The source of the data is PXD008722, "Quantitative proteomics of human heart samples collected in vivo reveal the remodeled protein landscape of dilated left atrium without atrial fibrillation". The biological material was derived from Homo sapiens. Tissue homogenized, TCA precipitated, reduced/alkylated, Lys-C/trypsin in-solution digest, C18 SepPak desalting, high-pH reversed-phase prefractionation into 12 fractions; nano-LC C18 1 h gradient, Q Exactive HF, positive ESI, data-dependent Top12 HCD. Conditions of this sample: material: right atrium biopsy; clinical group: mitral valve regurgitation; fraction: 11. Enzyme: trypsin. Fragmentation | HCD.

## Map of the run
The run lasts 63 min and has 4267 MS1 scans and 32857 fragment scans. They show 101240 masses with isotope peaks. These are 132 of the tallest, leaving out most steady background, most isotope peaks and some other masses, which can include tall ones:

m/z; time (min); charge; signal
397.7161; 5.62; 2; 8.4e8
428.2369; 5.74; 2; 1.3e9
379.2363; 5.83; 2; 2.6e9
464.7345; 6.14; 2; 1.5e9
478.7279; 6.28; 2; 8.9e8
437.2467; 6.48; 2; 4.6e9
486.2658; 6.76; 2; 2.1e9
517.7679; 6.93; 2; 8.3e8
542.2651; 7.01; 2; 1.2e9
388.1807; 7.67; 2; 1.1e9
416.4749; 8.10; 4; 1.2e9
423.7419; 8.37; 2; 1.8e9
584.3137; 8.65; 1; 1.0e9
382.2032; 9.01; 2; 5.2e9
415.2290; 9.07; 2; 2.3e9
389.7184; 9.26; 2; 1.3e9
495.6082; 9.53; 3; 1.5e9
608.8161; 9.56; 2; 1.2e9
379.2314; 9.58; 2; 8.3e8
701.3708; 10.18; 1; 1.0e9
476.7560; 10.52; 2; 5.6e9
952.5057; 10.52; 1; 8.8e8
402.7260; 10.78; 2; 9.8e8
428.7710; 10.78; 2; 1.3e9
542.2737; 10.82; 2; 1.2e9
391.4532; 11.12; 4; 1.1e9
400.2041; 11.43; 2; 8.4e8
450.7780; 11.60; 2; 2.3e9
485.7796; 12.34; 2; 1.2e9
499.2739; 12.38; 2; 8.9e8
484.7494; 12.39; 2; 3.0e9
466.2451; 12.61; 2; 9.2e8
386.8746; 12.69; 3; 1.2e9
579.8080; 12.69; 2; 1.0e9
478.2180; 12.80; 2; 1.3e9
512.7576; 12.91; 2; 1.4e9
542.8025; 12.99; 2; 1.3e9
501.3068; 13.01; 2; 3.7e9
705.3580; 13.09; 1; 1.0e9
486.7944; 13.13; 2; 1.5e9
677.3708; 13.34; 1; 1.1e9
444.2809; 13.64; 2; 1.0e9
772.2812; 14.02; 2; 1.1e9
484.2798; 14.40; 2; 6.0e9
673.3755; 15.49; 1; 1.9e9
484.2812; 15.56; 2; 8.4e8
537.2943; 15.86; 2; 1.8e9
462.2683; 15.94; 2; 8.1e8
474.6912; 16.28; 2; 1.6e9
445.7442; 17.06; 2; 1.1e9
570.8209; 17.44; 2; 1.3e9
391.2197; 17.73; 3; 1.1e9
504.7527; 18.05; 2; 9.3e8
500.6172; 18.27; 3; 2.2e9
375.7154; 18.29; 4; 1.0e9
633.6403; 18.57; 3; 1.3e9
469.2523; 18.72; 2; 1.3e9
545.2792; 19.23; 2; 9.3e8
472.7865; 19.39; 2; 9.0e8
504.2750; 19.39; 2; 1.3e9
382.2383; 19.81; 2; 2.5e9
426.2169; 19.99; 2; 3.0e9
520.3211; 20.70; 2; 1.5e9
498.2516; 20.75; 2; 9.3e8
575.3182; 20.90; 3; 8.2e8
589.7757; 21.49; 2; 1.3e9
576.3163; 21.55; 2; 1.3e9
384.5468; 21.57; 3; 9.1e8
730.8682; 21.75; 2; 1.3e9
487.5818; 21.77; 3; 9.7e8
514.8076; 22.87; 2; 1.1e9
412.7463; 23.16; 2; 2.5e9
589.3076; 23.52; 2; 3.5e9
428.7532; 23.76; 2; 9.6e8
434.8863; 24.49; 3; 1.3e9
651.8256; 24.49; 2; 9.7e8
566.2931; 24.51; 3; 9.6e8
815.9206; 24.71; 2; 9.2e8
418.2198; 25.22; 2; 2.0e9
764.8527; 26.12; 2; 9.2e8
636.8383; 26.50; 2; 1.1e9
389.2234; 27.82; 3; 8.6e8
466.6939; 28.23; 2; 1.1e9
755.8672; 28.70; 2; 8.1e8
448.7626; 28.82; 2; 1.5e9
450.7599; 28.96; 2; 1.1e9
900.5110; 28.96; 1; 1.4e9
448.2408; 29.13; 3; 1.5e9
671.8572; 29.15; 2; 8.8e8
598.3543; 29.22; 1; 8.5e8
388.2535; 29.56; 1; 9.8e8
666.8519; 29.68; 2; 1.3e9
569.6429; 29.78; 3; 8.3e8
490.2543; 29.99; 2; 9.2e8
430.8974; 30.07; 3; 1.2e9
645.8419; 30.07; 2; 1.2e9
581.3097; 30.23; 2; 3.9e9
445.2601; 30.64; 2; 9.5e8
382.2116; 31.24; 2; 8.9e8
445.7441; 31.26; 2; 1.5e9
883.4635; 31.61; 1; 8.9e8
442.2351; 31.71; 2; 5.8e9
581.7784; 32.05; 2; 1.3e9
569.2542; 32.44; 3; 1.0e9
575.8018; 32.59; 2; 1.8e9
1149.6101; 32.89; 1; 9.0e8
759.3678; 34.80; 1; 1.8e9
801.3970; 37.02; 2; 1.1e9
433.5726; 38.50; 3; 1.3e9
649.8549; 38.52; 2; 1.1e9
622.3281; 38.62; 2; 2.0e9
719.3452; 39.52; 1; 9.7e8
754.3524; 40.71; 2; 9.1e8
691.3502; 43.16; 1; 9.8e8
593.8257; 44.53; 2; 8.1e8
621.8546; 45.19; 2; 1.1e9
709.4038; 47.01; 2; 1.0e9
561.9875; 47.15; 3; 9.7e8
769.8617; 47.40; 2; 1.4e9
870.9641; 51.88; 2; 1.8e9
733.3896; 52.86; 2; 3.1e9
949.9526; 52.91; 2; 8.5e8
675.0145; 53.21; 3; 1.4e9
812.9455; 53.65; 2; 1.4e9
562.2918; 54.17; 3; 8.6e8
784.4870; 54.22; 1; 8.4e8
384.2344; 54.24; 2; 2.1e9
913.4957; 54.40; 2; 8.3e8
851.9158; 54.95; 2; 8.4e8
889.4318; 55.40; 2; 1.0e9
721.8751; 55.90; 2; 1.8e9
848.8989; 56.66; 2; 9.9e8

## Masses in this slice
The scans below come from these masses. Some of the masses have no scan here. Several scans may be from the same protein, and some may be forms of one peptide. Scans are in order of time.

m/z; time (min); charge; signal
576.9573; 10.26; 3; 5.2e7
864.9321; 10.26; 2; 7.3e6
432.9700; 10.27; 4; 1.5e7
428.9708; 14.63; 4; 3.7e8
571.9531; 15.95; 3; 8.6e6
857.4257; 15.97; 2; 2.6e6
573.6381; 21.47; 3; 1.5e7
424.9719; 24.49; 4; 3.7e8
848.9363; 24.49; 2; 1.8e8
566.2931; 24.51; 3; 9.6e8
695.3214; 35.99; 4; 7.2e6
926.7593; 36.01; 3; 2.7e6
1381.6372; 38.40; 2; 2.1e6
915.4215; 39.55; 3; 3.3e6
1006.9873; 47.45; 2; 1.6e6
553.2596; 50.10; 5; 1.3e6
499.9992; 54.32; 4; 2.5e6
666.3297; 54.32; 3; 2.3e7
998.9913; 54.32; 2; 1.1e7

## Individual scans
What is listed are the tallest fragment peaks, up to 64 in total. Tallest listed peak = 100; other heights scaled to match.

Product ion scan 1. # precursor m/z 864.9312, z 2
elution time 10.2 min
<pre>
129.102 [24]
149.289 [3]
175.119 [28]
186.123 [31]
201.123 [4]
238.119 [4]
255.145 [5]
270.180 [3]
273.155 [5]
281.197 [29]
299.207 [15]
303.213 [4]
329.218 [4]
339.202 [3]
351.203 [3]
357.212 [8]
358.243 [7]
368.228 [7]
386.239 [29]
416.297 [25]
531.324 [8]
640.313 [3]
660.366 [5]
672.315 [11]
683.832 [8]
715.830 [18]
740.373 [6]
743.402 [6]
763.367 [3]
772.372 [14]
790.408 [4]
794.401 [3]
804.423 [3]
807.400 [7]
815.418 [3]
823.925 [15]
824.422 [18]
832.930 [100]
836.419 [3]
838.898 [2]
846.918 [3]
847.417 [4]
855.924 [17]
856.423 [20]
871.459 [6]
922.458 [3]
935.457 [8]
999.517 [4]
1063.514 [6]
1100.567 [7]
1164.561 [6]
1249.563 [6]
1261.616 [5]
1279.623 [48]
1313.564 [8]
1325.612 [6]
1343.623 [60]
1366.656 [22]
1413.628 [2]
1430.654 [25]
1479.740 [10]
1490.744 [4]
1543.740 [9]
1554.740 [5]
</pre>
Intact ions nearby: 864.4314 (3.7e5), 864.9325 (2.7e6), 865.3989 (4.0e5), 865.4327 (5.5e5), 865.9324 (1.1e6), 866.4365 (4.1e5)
Assigned peaks:
| m/z | ion |
|---|---|
| 175.119 | y1 +R |
| 303.213 | y2 +K |
| 416.297 | y3 +L |
| 531.324 | y4 +D |
| 660.366 | y5 +E |
| 1343.623 | y10 |
| 672.315 | y10 2+ |
| 1430.654 | y11 +S |
| 715.830 | y11 2+ |
| 1543.740 | y12 +L |
| 772.372 | y12 2+ |
| 836.419 | y13 2+ +K |
| 186.123 | b2 +GK |
| 299.207 | b3 +L |
| 386.239 | b4 +S |
| 1313.564 | b11 |
| 1554.740 | b13 +LK |
| 1325.612 | y10-H2O |
| 1413.628 | y11-NH3 |
| 763.367 | y12-H2O 2+ |
| 281.197 | b3-H2O |
| 368.228 | b4-H2O |
| 358.243 | a4 |
| 855.924 | precursor-H2O 2+ |
| 856.423 | precursor-NH3 2+ |
| 201.123 | internal LS |
| 329.218 | internal KLS |
| 357.212 | internal DLK |
Sequence: GKLSYTQQM(diox)EDLKR
Match confidence: 0.85

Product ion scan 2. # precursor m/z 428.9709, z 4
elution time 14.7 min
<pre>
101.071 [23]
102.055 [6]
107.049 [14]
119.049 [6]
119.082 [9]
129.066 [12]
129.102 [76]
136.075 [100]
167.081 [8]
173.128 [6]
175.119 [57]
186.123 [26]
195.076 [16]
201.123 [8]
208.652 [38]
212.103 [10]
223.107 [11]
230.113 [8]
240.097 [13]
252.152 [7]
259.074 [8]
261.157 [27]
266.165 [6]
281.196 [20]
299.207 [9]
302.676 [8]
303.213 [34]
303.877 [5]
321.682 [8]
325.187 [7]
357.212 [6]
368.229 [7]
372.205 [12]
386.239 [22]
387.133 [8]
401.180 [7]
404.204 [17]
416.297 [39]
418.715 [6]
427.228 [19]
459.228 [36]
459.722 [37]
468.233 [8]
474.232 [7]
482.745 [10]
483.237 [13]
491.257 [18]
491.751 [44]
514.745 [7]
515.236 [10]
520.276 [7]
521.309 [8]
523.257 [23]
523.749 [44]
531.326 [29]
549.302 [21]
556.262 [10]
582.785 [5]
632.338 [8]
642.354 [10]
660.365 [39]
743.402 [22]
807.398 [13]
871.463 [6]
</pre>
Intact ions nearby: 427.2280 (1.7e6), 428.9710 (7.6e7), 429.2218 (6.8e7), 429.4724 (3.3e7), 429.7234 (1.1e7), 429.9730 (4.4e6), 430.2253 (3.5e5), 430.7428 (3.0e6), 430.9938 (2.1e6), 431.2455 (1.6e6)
Compared with scan 1, the neutral mass is about 15.99 Da lighter. Shared peaks include scan 1's b2, b3, b4, y1, y2, y3, y4 and y5.
Assigned peaks:
| m/z | ion |
|---|---|
| 175.119 | y1 +R |
| 303.213 | y2 +K |
| 416.297 | y3 +L |
| 208.652 | y3 2+ |
| 531.326 | y4 +D |
| 266.165 | y4 2+ |
| 660.365 | y5 +E |
| 807.398 | y6 +M(ox) |
| 404.204 | y6 2+ |
| 468.233 | y7 2+ +Q |
| 582.785 | y9 2+ +TQ |
| 186.123 | b2 +GK |
| 299.207 | b3 +L |
| 386.239 | b4 +S |
| 549.302 | b5 +Y |
| 642.354 | y5-H2O |
| 321.682 | y5-H2O 2+ |
| 743.402 | y6-CH4SO |
| 372.205 | y6-CH4SO 2+ |
| 871.463 | y7-CH4SO |
| 459.228 | y7-H2O 2+ |
| 459.722 | y7-NH3 2+ |
| 523.257 | y8-H2O 2+ |
| 523.749 | y8-NH3 2+ |
| 281.196 | b3-H2O |
| 368.229 | b4-H2O |
| 632.338 | b6-H2O |
| 521.309 | a5 |
| 173.128 | internal LS-CO |
| 201.123 | internal LS |
| 212.103 | internal TQ-H2O |
| 230.113 | internal TQ |
| 357.212 | internal DLK |
| 101.071 | imm(Q) |
| 102.055 | imm(E) |
| 136.075 | imm(Y) |
Sequence: GKLSYTQQM(ox)EDLKR
Match confidence: 0.99

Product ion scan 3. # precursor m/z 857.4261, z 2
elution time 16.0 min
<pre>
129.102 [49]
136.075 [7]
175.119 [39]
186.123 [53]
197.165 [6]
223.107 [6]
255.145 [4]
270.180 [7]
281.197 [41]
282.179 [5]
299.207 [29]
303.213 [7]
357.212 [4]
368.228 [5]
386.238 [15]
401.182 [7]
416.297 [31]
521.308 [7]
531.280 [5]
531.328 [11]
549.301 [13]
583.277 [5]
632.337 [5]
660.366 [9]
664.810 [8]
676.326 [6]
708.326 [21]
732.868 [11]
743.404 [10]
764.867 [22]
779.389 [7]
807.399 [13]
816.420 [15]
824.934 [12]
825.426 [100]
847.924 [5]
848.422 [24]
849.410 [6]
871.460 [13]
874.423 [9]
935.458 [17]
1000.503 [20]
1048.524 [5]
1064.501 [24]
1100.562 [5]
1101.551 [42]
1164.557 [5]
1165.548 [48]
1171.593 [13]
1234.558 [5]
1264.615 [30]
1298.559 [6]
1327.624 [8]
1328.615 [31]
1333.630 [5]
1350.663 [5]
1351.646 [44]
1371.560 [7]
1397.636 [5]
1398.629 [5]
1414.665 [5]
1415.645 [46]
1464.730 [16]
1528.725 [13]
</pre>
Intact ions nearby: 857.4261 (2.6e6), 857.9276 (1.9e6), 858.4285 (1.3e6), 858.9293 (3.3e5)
Relative to scan 2, this peptide measures about 0.98 Da heavier. Shared peaks include that scan's b4, b5, y1, y2, y3, y4, y5 and y6. Moved by the same mass, divided by the ion's charge: that scan's y9 2+ to 583.277.
Assigned peaks:
| m/z | ion |
|---|---|
| 175.119 | y1 +R |
| 303.213 | y2 +K |
| 416.297 | y3 +L |
| 531.328 | y4 +D |
| 660.366 | y5 +E |
| 807.399 | y6 +M(ox) |
| 935.458 | y7 +Q |
| 1064.501 | y8 +Q(deam) |
| 1165.548 | y9 +T |
| 583.277 | y9 2+ |
| 1328.615 | y10 +Y |
| 664.810 | y10 2+ |
| 1415.645 | y11 +S |
| 708.326 | y11 2+ |
| 1528.725 | y12 +L |
| 764.867 | y12 2+ |
| 186.123 | b2 +GK |
| 299.207 | b3 +L |
| 386.238 | b4 +S |
| 549.301 | b5 +Y |
| 779.389 | b7 +TQ(deam) |
| 1298.559 | b11 |
| 743.404 | y6-CH4SO |
| 871.460 | y7-CH4SO |
| 1000.503 | y8-CH4SO |
| 1101.551 | y9-CH4SO |
| 1264.615 | y10-CH4SO |
| 1351.646 | y11-CH4SO |
| 1397.636 | y11-H2O |
| 1398.629 | y11-NH3 |
| 676.326 | y11-CH4SO 2+ |
| 1464.730 | y12-CH4SO |
| 732.868 | y12-CH4SO 2+ |
| 281.197 | b3-H2O |
| 282.179 | b3-NH3 |
| 368.228 | b4-H2O |
| 632.337 | b6-H2O |
| 1234.558 | b11-CH4SO |
| 521.308 | a5 |
| 825.426 | precursor-CH4SO 2+ |
| 848.422 | precursor-H2O 2+ |
| 357.212 | internal DLK |
| 136.075 | imm(Y) |
Sequence: GKLSYTQ(deam)QM(ox)EDLKR
Match confidence: 0.99

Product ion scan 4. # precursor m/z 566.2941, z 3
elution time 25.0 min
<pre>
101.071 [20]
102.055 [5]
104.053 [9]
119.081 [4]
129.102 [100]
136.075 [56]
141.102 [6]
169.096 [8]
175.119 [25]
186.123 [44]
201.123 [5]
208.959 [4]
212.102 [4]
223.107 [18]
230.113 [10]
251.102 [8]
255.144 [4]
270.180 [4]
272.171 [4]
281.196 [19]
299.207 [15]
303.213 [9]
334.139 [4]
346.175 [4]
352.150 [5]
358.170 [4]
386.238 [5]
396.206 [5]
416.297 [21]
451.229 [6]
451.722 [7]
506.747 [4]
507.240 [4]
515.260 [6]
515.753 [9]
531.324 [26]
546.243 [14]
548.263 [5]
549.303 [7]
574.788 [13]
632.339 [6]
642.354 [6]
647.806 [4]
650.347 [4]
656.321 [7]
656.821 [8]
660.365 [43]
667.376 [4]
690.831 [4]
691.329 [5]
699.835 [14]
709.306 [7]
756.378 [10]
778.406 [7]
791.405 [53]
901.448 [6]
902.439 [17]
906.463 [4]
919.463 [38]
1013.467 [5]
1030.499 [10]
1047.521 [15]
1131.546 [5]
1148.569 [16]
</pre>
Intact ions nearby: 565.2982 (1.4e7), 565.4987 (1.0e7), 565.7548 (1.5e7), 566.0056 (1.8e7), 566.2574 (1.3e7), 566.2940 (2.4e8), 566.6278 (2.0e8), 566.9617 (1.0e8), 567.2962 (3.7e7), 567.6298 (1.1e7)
Against scan 2, the neutral mass is about 15.99 Da lighter. Recurring here: scan 2's b3, b4, b5, y1, y2, y3, y4 and y5. Shifted by that mass, divided by the ion's charge: scan 2's y6 to 791.405, y6 2+ to 396.206, y9 2+ to 574.788.
Assigned peaks:
| m/z | ion |
|---|---|
| 175.119 | y1 +R |
| 303.213 | y2 +K |
| 416.297 | y3 +L |
| 531.324 | y4 +D |
| 660.365 | y5 +E |
| 791.405 | y6 +M |
| 396.206 | y6 2+ |
| 919.463 | y7 +Q |
| 1047.521 | y8 +Q |
| 1148.569 | y9 +T |
| 574.788 | y9 2+ |
| 656.321 | y10 2+ +Y |
| 699.835 | y11 2+ +S |
| 756.378 | y12 2+ +L |
| 186.123 | b2 +GK |
| 299.207 | b3 +L |
| 386.238 | b4 +S |
| 549.303 | b5 +Y |
| 650.347 | b6 +T |
| 778.406 | b7 +Q |
| 906.463 | b8 +Q |
| 642.354 | y5-H2O |
| 901.448 | y7-H2O |
| 902.439 | y7-NH3 |
| 451.229 | y7-H2O 2+ |
| 451.722 | y7-NH3 2+ |
| 1030.499 | y8-NH3 |
| 515.260 | y8-H2O 2+ |
| 515.753 | y8-NH3 2+ |
| 1131.546 | y9-NH3 |
| 647.806 | y10-NH3 2+ |
| 690.831 | y11-H2O 2+ |
| 691.329 | y11-NH3 2+ |
| 169.096 | b2-NH3 |
| 281.196 | b3-H2O |
| 141.102 | b3-H2O 2+ |
| 632.339 | b6-H2O |
| 201.123 | internal LS |
| 212.102 | internal TQ-H2O |
| 223.107 | internal SY-CO |
| 230.113 | internal TQ |
| 251.102 | internal SY |
| 334.139 | internal SYT-H2O |
| 352.150 | internal SYT |
| 358.170 | internal TQQ |
| 101.071 | imm(Q) |
| 102.055 | imm(E) |
| 104.053 | imm(M) |
| 136.075 | imm(Y) |
| 656.821 | y10 2+ isotope |
Sequence: GKLSYTQQMEDLKR
Match confidence: 0.99

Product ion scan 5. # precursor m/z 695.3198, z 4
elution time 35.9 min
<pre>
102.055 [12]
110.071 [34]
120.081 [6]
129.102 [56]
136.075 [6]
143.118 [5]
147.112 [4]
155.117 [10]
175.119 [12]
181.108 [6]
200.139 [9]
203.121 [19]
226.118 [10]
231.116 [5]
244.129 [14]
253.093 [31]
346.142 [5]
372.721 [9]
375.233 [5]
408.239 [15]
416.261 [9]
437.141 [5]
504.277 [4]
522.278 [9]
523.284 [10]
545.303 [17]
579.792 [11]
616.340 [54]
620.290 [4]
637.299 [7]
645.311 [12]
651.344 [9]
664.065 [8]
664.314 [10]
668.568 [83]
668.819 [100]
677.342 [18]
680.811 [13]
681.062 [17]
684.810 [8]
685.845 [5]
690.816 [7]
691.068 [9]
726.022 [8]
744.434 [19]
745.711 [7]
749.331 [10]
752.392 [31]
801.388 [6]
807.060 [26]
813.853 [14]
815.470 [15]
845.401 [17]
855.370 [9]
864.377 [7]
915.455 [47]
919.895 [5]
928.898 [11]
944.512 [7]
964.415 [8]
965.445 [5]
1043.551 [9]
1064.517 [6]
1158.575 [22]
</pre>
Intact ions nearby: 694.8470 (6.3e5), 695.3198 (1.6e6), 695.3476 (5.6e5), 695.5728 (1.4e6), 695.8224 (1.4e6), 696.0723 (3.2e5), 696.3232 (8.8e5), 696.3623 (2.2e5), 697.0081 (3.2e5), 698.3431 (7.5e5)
Assigned peaks: none
Sequence: no reliable match

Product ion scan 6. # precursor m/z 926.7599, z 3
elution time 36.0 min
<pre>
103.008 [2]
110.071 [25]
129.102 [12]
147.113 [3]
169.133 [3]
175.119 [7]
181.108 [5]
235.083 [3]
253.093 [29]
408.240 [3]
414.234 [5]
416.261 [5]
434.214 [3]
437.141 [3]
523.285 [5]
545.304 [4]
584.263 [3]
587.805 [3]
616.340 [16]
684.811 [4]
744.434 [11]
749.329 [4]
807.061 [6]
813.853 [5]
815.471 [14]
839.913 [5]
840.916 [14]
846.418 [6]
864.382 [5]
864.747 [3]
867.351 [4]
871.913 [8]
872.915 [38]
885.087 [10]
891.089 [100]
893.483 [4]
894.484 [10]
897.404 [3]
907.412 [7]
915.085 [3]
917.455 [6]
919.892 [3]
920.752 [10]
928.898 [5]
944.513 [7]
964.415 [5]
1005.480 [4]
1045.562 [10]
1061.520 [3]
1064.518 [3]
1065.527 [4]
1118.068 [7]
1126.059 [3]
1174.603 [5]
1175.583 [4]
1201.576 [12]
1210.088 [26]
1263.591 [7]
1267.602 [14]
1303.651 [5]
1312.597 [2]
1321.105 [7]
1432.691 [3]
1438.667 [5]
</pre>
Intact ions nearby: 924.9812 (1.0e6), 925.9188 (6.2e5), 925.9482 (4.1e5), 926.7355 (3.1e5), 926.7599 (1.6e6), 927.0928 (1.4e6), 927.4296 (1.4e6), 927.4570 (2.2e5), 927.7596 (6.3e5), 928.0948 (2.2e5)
Assigned peaks: none
Sequence: no peptide assigned

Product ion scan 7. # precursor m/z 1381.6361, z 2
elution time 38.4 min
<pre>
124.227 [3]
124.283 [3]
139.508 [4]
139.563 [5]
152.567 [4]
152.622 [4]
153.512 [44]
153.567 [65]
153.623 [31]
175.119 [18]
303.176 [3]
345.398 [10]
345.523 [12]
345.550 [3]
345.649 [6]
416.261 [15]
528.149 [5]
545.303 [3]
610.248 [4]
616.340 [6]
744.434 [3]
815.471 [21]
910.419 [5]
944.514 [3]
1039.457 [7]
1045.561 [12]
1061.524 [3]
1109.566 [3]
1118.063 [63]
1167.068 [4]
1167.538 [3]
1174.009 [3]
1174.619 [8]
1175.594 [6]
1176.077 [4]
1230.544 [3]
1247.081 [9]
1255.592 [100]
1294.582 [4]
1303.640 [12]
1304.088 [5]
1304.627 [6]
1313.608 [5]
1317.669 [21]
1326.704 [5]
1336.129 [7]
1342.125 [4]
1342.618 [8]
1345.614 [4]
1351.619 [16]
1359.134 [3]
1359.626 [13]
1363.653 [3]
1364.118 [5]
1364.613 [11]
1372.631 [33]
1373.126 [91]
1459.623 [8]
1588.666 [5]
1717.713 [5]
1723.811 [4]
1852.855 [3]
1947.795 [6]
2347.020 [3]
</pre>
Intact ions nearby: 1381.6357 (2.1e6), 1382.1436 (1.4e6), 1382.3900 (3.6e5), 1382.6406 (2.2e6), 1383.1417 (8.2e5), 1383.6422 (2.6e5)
Assigned peaks:
| m/z | ion |
|---|---|
| 175.119 | y1 +R |
| 303.176 | y2 +Q |
| 416.261 | y3 +L |
| 545.303 | y4 +E |
| 616.340 | y5 +A |
| 744.434 | y6 +K |
| 815.471 | y7 +A |
| 944.514 | y8 +E |
| 1045.561 | y9 +T |
| 1303.640 | y11 +EE |
| 1723.811 | y14 +QYE |
| 1852.855 | y15 +E |
| 1061.524 | y17 2+ +LR |
| 1118.063 | y18 2+ +L |
| 1255.592 | y20 2+ +C(cam)D |
| 528.149 | b4 |
| 910.419 | b7 +LLR |
| 1039.457 | b8 +E |
| 1459.623 | b11 +QYE |
| 1588.666 | b12 +E |
| 1717.713 | b13 +E |
| 1947.795 | b15 +TE |
| 2347.020 | b19 |
| 1174.009 | b19 2+ |
| 1230.544 | b20 2+ +L |
| 1294.582 | b21 2+ +Q |
| 1167.068 | y19-NH3 2+ |
| 1247.081 | y20-NH3 2+ |
| 1372.631 | precursor-H2O 2+ |
| 1373.126 | precursor-NH3 2+ |
Sequence: HDC(cam)DLLREQYEEETEAKAELQR
Match confidence: 0.99

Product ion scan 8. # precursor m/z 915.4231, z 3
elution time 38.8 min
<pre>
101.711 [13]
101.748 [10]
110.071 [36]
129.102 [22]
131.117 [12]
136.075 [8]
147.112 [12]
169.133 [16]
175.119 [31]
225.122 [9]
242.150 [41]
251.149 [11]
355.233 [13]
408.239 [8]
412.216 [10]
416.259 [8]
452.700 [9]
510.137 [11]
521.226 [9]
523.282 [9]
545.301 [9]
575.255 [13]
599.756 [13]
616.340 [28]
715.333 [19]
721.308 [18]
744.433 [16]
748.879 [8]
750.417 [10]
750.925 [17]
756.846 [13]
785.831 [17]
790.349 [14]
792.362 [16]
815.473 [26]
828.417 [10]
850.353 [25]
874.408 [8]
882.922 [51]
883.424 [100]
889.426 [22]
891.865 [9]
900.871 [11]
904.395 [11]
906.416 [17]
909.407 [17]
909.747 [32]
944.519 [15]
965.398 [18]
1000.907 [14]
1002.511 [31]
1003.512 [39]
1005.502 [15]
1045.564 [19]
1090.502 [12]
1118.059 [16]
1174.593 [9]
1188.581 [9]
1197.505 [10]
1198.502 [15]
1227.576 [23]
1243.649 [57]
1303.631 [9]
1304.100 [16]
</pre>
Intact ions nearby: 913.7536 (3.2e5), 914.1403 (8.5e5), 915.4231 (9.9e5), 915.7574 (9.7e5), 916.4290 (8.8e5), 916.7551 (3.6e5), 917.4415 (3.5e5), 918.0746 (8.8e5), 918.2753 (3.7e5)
Assigned peaks:
| m/z | ion |
|---|---|
| 175.119 | y1 +R |
| 416.259 | y3 +LQ |
| 545.301 | y4 +E |
| 616.340 | y5 +A |
| 744.433 | y6 +K |
| 815.473 | y7 +A |
| 408.239 | y7 2+ |
| 944.519 | y8 +E |
| 1045.564 | y9 +T |
| 523.282 | y9 2+ |
| 1174.593 | y10 +E |
| 1303.631 | y11 +E |
| 1118.059 | y18 2+ |
| 1304.100 | y21 2+ +D(-h2o)C(cam)D |
| 510.137 | b4 |
| 575.255 | b9 2+ |
| 721.308 | b11 2+ +YE |
| 785.831 | b12 2+ +E |
| 850.353 | b13 2+ +E |
| 900.871 | b14 2+ +T |
| 965.398 | b15 2+ +E |
| 1000.907 | b16 2+ +A |
| 874.408 | b7-H2O |
| 891.865 | b14-H2O 2+ |
| 909.407 | precursor-H2O 3+ |
| 909.747 | precursor-NH3 3+ |
| 110.071 | imm(H) |
| 136.075 | imm(Y) |
Sequence: HD(-h2o)C(cam)DLLREQYEEETEAKAELQR
Match confidence: 0.45
Other possibilities: HDC(cam)D(-h2o)LLREQYEEETEAKAELQR [0.45]
Too few site-determining ions to place the modification firmly.

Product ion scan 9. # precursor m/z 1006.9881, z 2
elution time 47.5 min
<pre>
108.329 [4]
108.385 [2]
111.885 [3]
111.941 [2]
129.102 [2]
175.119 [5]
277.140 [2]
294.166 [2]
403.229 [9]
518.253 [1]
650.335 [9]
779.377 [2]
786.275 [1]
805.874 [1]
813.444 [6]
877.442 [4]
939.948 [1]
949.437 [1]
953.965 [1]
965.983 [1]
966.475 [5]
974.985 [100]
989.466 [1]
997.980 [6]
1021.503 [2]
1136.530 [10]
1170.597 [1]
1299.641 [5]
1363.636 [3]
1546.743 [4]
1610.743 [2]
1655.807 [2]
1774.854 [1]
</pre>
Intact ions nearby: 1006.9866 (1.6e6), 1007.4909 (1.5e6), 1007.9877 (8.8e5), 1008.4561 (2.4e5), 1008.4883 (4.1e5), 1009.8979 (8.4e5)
Assigned peaks:
| m/z | ion |
|---|---|
| 175.119 | y1 +R |
| 403.229 | y3 +VE |
| 518.253 | y4 +D |
| 877.442 | y7 +LM(ox)V |
| 1363.636 | y11 |
| 294.166 | b2 +HR |
| 650.335 | b5 +LQN(deam) |
| 779.377 | b6 +E |
| 1021.503 | b8 +IE |
| 1136.530 | b9 +D |
| 1610.743 | b13 |
| 805.874 | b13 2+ |
| 813.444 | y7-CH4SO |
| 1170.597 | y10-CH4SO |
| 1299.641 | y11-CH4SO |
| 1655.807 | y14-CH4SO |
| 277.140 | b2-NH3 |
| 1546.743 | b13-CH4SO |
| 1774.854 | b15-CH4SO |
| 974.985 | precursor-CH4SO 2+ |
| 997.980 | precursor-H2O 2+ |
Sequence: HRLQN(deam)EIEDLM(ox)VDVER
Match confidence: 0.80
Other possibilities: HRLQ(deam)NEIEDLM(ox)VDVER [0.15]
Too few site-determining ions to place the modification firmly.

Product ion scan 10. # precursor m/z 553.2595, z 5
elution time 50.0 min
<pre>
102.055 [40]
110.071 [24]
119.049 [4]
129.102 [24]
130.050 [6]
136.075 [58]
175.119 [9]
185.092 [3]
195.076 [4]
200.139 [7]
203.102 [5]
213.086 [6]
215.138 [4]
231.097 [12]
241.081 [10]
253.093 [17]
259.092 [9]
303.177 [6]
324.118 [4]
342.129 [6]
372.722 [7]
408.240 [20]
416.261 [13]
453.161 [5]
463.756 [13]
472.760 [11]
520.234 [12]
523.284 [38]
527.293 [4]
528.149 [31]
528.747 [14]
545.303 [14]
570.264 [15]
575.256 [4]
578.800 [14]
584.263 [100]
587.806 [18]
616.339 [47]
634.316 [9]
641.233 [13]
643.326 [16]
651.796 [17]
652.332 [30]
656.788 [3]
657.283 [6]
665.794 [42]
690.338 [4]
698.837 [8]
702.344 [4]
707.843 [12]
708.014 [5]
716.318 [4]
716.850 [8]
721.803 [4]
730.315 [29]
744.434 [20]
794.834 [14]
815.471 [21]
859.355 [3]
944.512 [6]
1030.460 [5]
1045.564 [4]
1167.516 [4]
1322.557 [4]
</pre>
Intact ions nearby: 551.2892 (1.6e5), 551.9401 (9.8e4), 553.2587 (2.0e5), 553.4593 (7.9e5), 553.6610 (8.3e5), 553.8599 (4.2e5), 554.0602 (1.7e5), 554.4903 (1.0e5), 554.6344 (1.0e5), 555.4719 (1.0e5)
Same neutral mass as scan 7, in a different charge state, but 12 min later. The peaks in common include scan 7's y2, y3, y4, y5, y6, y7, y8 and y9.
Assigned peaks:
| m/z | ion |
|---|---|
| 175.119 | y1 +R |
| 303.177 | y2 +Q |
| 416.261 | y3 +L |
| 545.303 | y4 +E |
| 616.339 | y5 +A |
| 744.434 | y6 +K |
| 372.722 | y6 2+ |
| 815.471 | y7 +A |
| 408.240 | y7 2+ |
| 944.512 | y8 +E |
| 472.760 | y8 2+ |
| 1045.564 | y9 +T |
| 523.284 | y9 2+ |
| 587.806 | y10 2+ +E |
| 652.332 | y11 2+ +E |
| 716.850 | y12 2+ +E |
| 708.014 | y17 3+ |
| 253.093 | b2 +HD |
| 528.149 | b4 +C(cam)D |
| 641.233 | b5 +L |
| 520.234 | b8 2+ +LRE |
| 1167.516 | b9 +Q |
| 584.263 | b9 2+ |
| 665.794 | b10 2+ +Y |
| 730.315 | b11 2+ +E |
| 794.834 | b12 2+ +E |
| 859.355 | b13 2+ +E |
| 716.318 | b17 3+ |
| 527.293 | y4-H2O |
| 463.756 | y8-H2O 2+ |
| 578.800 | y10-H2O 2+ |
| 643.326 | y11-H2O 2+ |
| 707.843 | y12-H2O 2+ |
| 575.256 | b9-H2O 2+ |
| 656.788 | b10-H2O 2+ |
| 657.283 | b10-NH3 2+ |
| 721.803 | b11-NH3 2+ |
| 200.139 | internal AK |
| 203.102 | internal ET-CO |
| 213.086 | internal ET-H2O |
| 231.097 | internal ET |
| 241.081 | internal EE-H2O |
| 259.092 | internal EE |
| 102.055 | imm(E) |
| 110.071 | imm(H) |
| 136.075 | imm(Y) |
Sequence: HDC(cam)DLLREQYEEETEAKAELQR
Match confidence: 0.99

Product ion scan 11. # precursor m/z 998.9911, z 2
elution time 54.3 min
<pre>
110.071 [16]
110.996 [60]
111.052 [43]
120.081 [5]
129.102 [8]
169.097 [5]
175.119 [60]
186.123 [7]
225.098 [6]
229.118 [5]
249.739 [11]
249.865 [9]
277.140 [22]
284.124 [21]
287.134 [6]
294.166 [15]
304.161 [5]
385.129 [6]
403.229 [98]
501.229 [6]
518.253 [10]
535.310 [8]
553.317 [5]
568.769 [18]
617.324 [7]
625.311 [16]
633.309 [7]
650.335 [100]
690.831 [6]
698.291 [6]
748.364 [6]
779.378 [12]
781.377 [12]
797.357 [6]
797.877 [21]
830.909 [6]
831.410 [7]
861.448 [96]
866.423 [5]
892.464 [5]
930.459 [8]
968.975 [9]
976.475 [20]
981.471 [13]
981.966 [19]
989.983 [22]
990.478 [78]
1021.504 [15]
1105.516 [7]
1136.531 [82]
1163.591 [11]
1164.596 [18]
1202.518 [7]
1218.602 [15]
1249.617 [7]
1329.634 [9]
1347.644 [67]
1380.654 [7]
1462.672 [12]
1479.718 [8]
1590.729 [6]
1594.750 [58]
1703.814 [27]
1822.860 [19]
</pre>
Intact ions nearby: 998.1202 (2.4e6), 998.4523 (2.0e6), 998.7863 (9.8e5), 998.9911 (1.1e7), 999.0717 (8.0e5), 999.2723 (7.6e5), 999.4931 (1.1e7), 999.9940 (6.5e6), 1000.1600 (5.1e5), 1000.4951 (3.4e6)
Assigned peaks:
| m/z | ion |
|---|---|
| 175.119 | y1 +R |
| 304.161 | y2 +E |
| 403.229 | y3 +V |
| 518.253 | y4 +D |
| 617.324 | y5 +V |
| 748.364 | y6 +M |
| 861.448 | y7 +L |
| 976.475 | y8 +D |
| 1105.516 | y9 +E |
| 1218.602 | y10 +I |
| 1347.644 | y11 +E |
| 1462.672 | y12 +N(deam) |
| 1590.729 | y13 +Q |
| 1703.814 | y14 +L |
| 930.459 | y15 2+ +R |
| 294.166 | b2 +HR |
| 535.310 | b4 +LQ |
| 650.335 | b5 +N(deam) |
| 779.378 | b6 +E |
| 892.464 | b7 +I |
| 1021.504 | b8 +E |
| 1136.531 | b9 +D |
| 568.769 | b9 2+ |
| 1249.617 | b10 +L |
| 625.311 | b10 2+ |
| 1380.654 | b11 +M |
| 690.831 | b11 2+ |
| 1479.718 | b12 +V |
| 1594.750 | b13 +D |
| 797.877 | b13 2+ |
| 1822.860 | b15 +VE |
| 287.134 | y2-NH3 |
| 501.229 | y4-NH3 |
| 1329.634 | y11-H2O |
| 277.140 | b2-NH3 |
| 633.309 | b5-NH3 |
| 989.983 | precursor-H2O 2+ |
| 990.478 | precursor-NH3 2+ |
| 229.118 | internal DL |
| 110.071 | imm(H) |
Sequence: HRLQN(deam)EIEDLMVDVER
Match confidence: 0.99

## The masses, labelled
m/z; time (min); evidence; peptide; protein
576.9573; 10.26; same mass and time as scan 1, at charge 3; GKLSYTQQM(diox)EDLKR; MYH6
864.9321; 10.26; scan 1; GKLSYTQQM(diox)EDLKR; MYH6
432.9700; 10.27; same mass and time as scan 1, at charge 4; GKLSYTQQM(diox)EDLKR; MYH6
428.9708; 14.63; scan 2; GKLSYTQQM(ox)EDLKR; MYH6
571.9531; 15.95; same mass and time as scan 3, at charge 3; GKLSYTQ(deam)QM(ox)EDLKR; MYH6
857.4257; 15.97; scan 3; GKLSYTQ(deam)QM(ox)EDLKR; MYH6
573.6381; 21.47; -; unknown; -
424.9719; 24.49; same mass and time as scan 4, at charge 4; GKLSYTQQMEDLKR; MYH6
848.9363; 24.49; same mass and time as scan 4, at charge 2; GKLSYTQQMEDLKR; MYH6
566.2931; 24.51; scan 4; GKLSYTQQMEDLKR; MYH6
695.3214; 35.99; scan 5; unknown; -
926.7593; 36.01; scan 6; unknown; -
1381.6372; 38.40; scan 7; HDC(cam)DLLREQYEEETEAKAELQR; MYH6 (or a close relative)
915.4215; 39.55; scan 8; HD(-h2o)C(cam)DLLREQYEEETEAKAELQR (site uncertain); MYH6 (or a close relative)
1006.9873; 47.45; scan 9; HRLQN(deam)EIEDLM(ox)VDVER (site uncertain); MYH6 (or a close relative)
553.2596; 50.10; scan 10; HDC(cam)DLLREQYEEETEAKAELQR; MYH6 (or a close relative)
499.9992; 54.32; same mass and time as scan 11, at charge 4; HRLQN(deam)EIEDLMVDVER; MYH6 (or a close relative)
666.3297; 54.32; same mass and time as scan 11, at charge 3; HRLQN(deam)EIEDLMVDVER; MYH6 (or a close relative)
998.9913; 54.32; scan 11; HRLQN(deam)EIEDLMVDVER; MYH6 (or a close relative)

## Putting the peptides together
- Scans 1, 2, 3, 4, 7, 8, 9, 10 and 11: 3 peptides of Myosin-6 (MYH6, P13533). These scans cover residues 1306-1319, 1340-1361 and 1421-1436 of its 1939 residues. 2 of the peptides could also come from a close relative.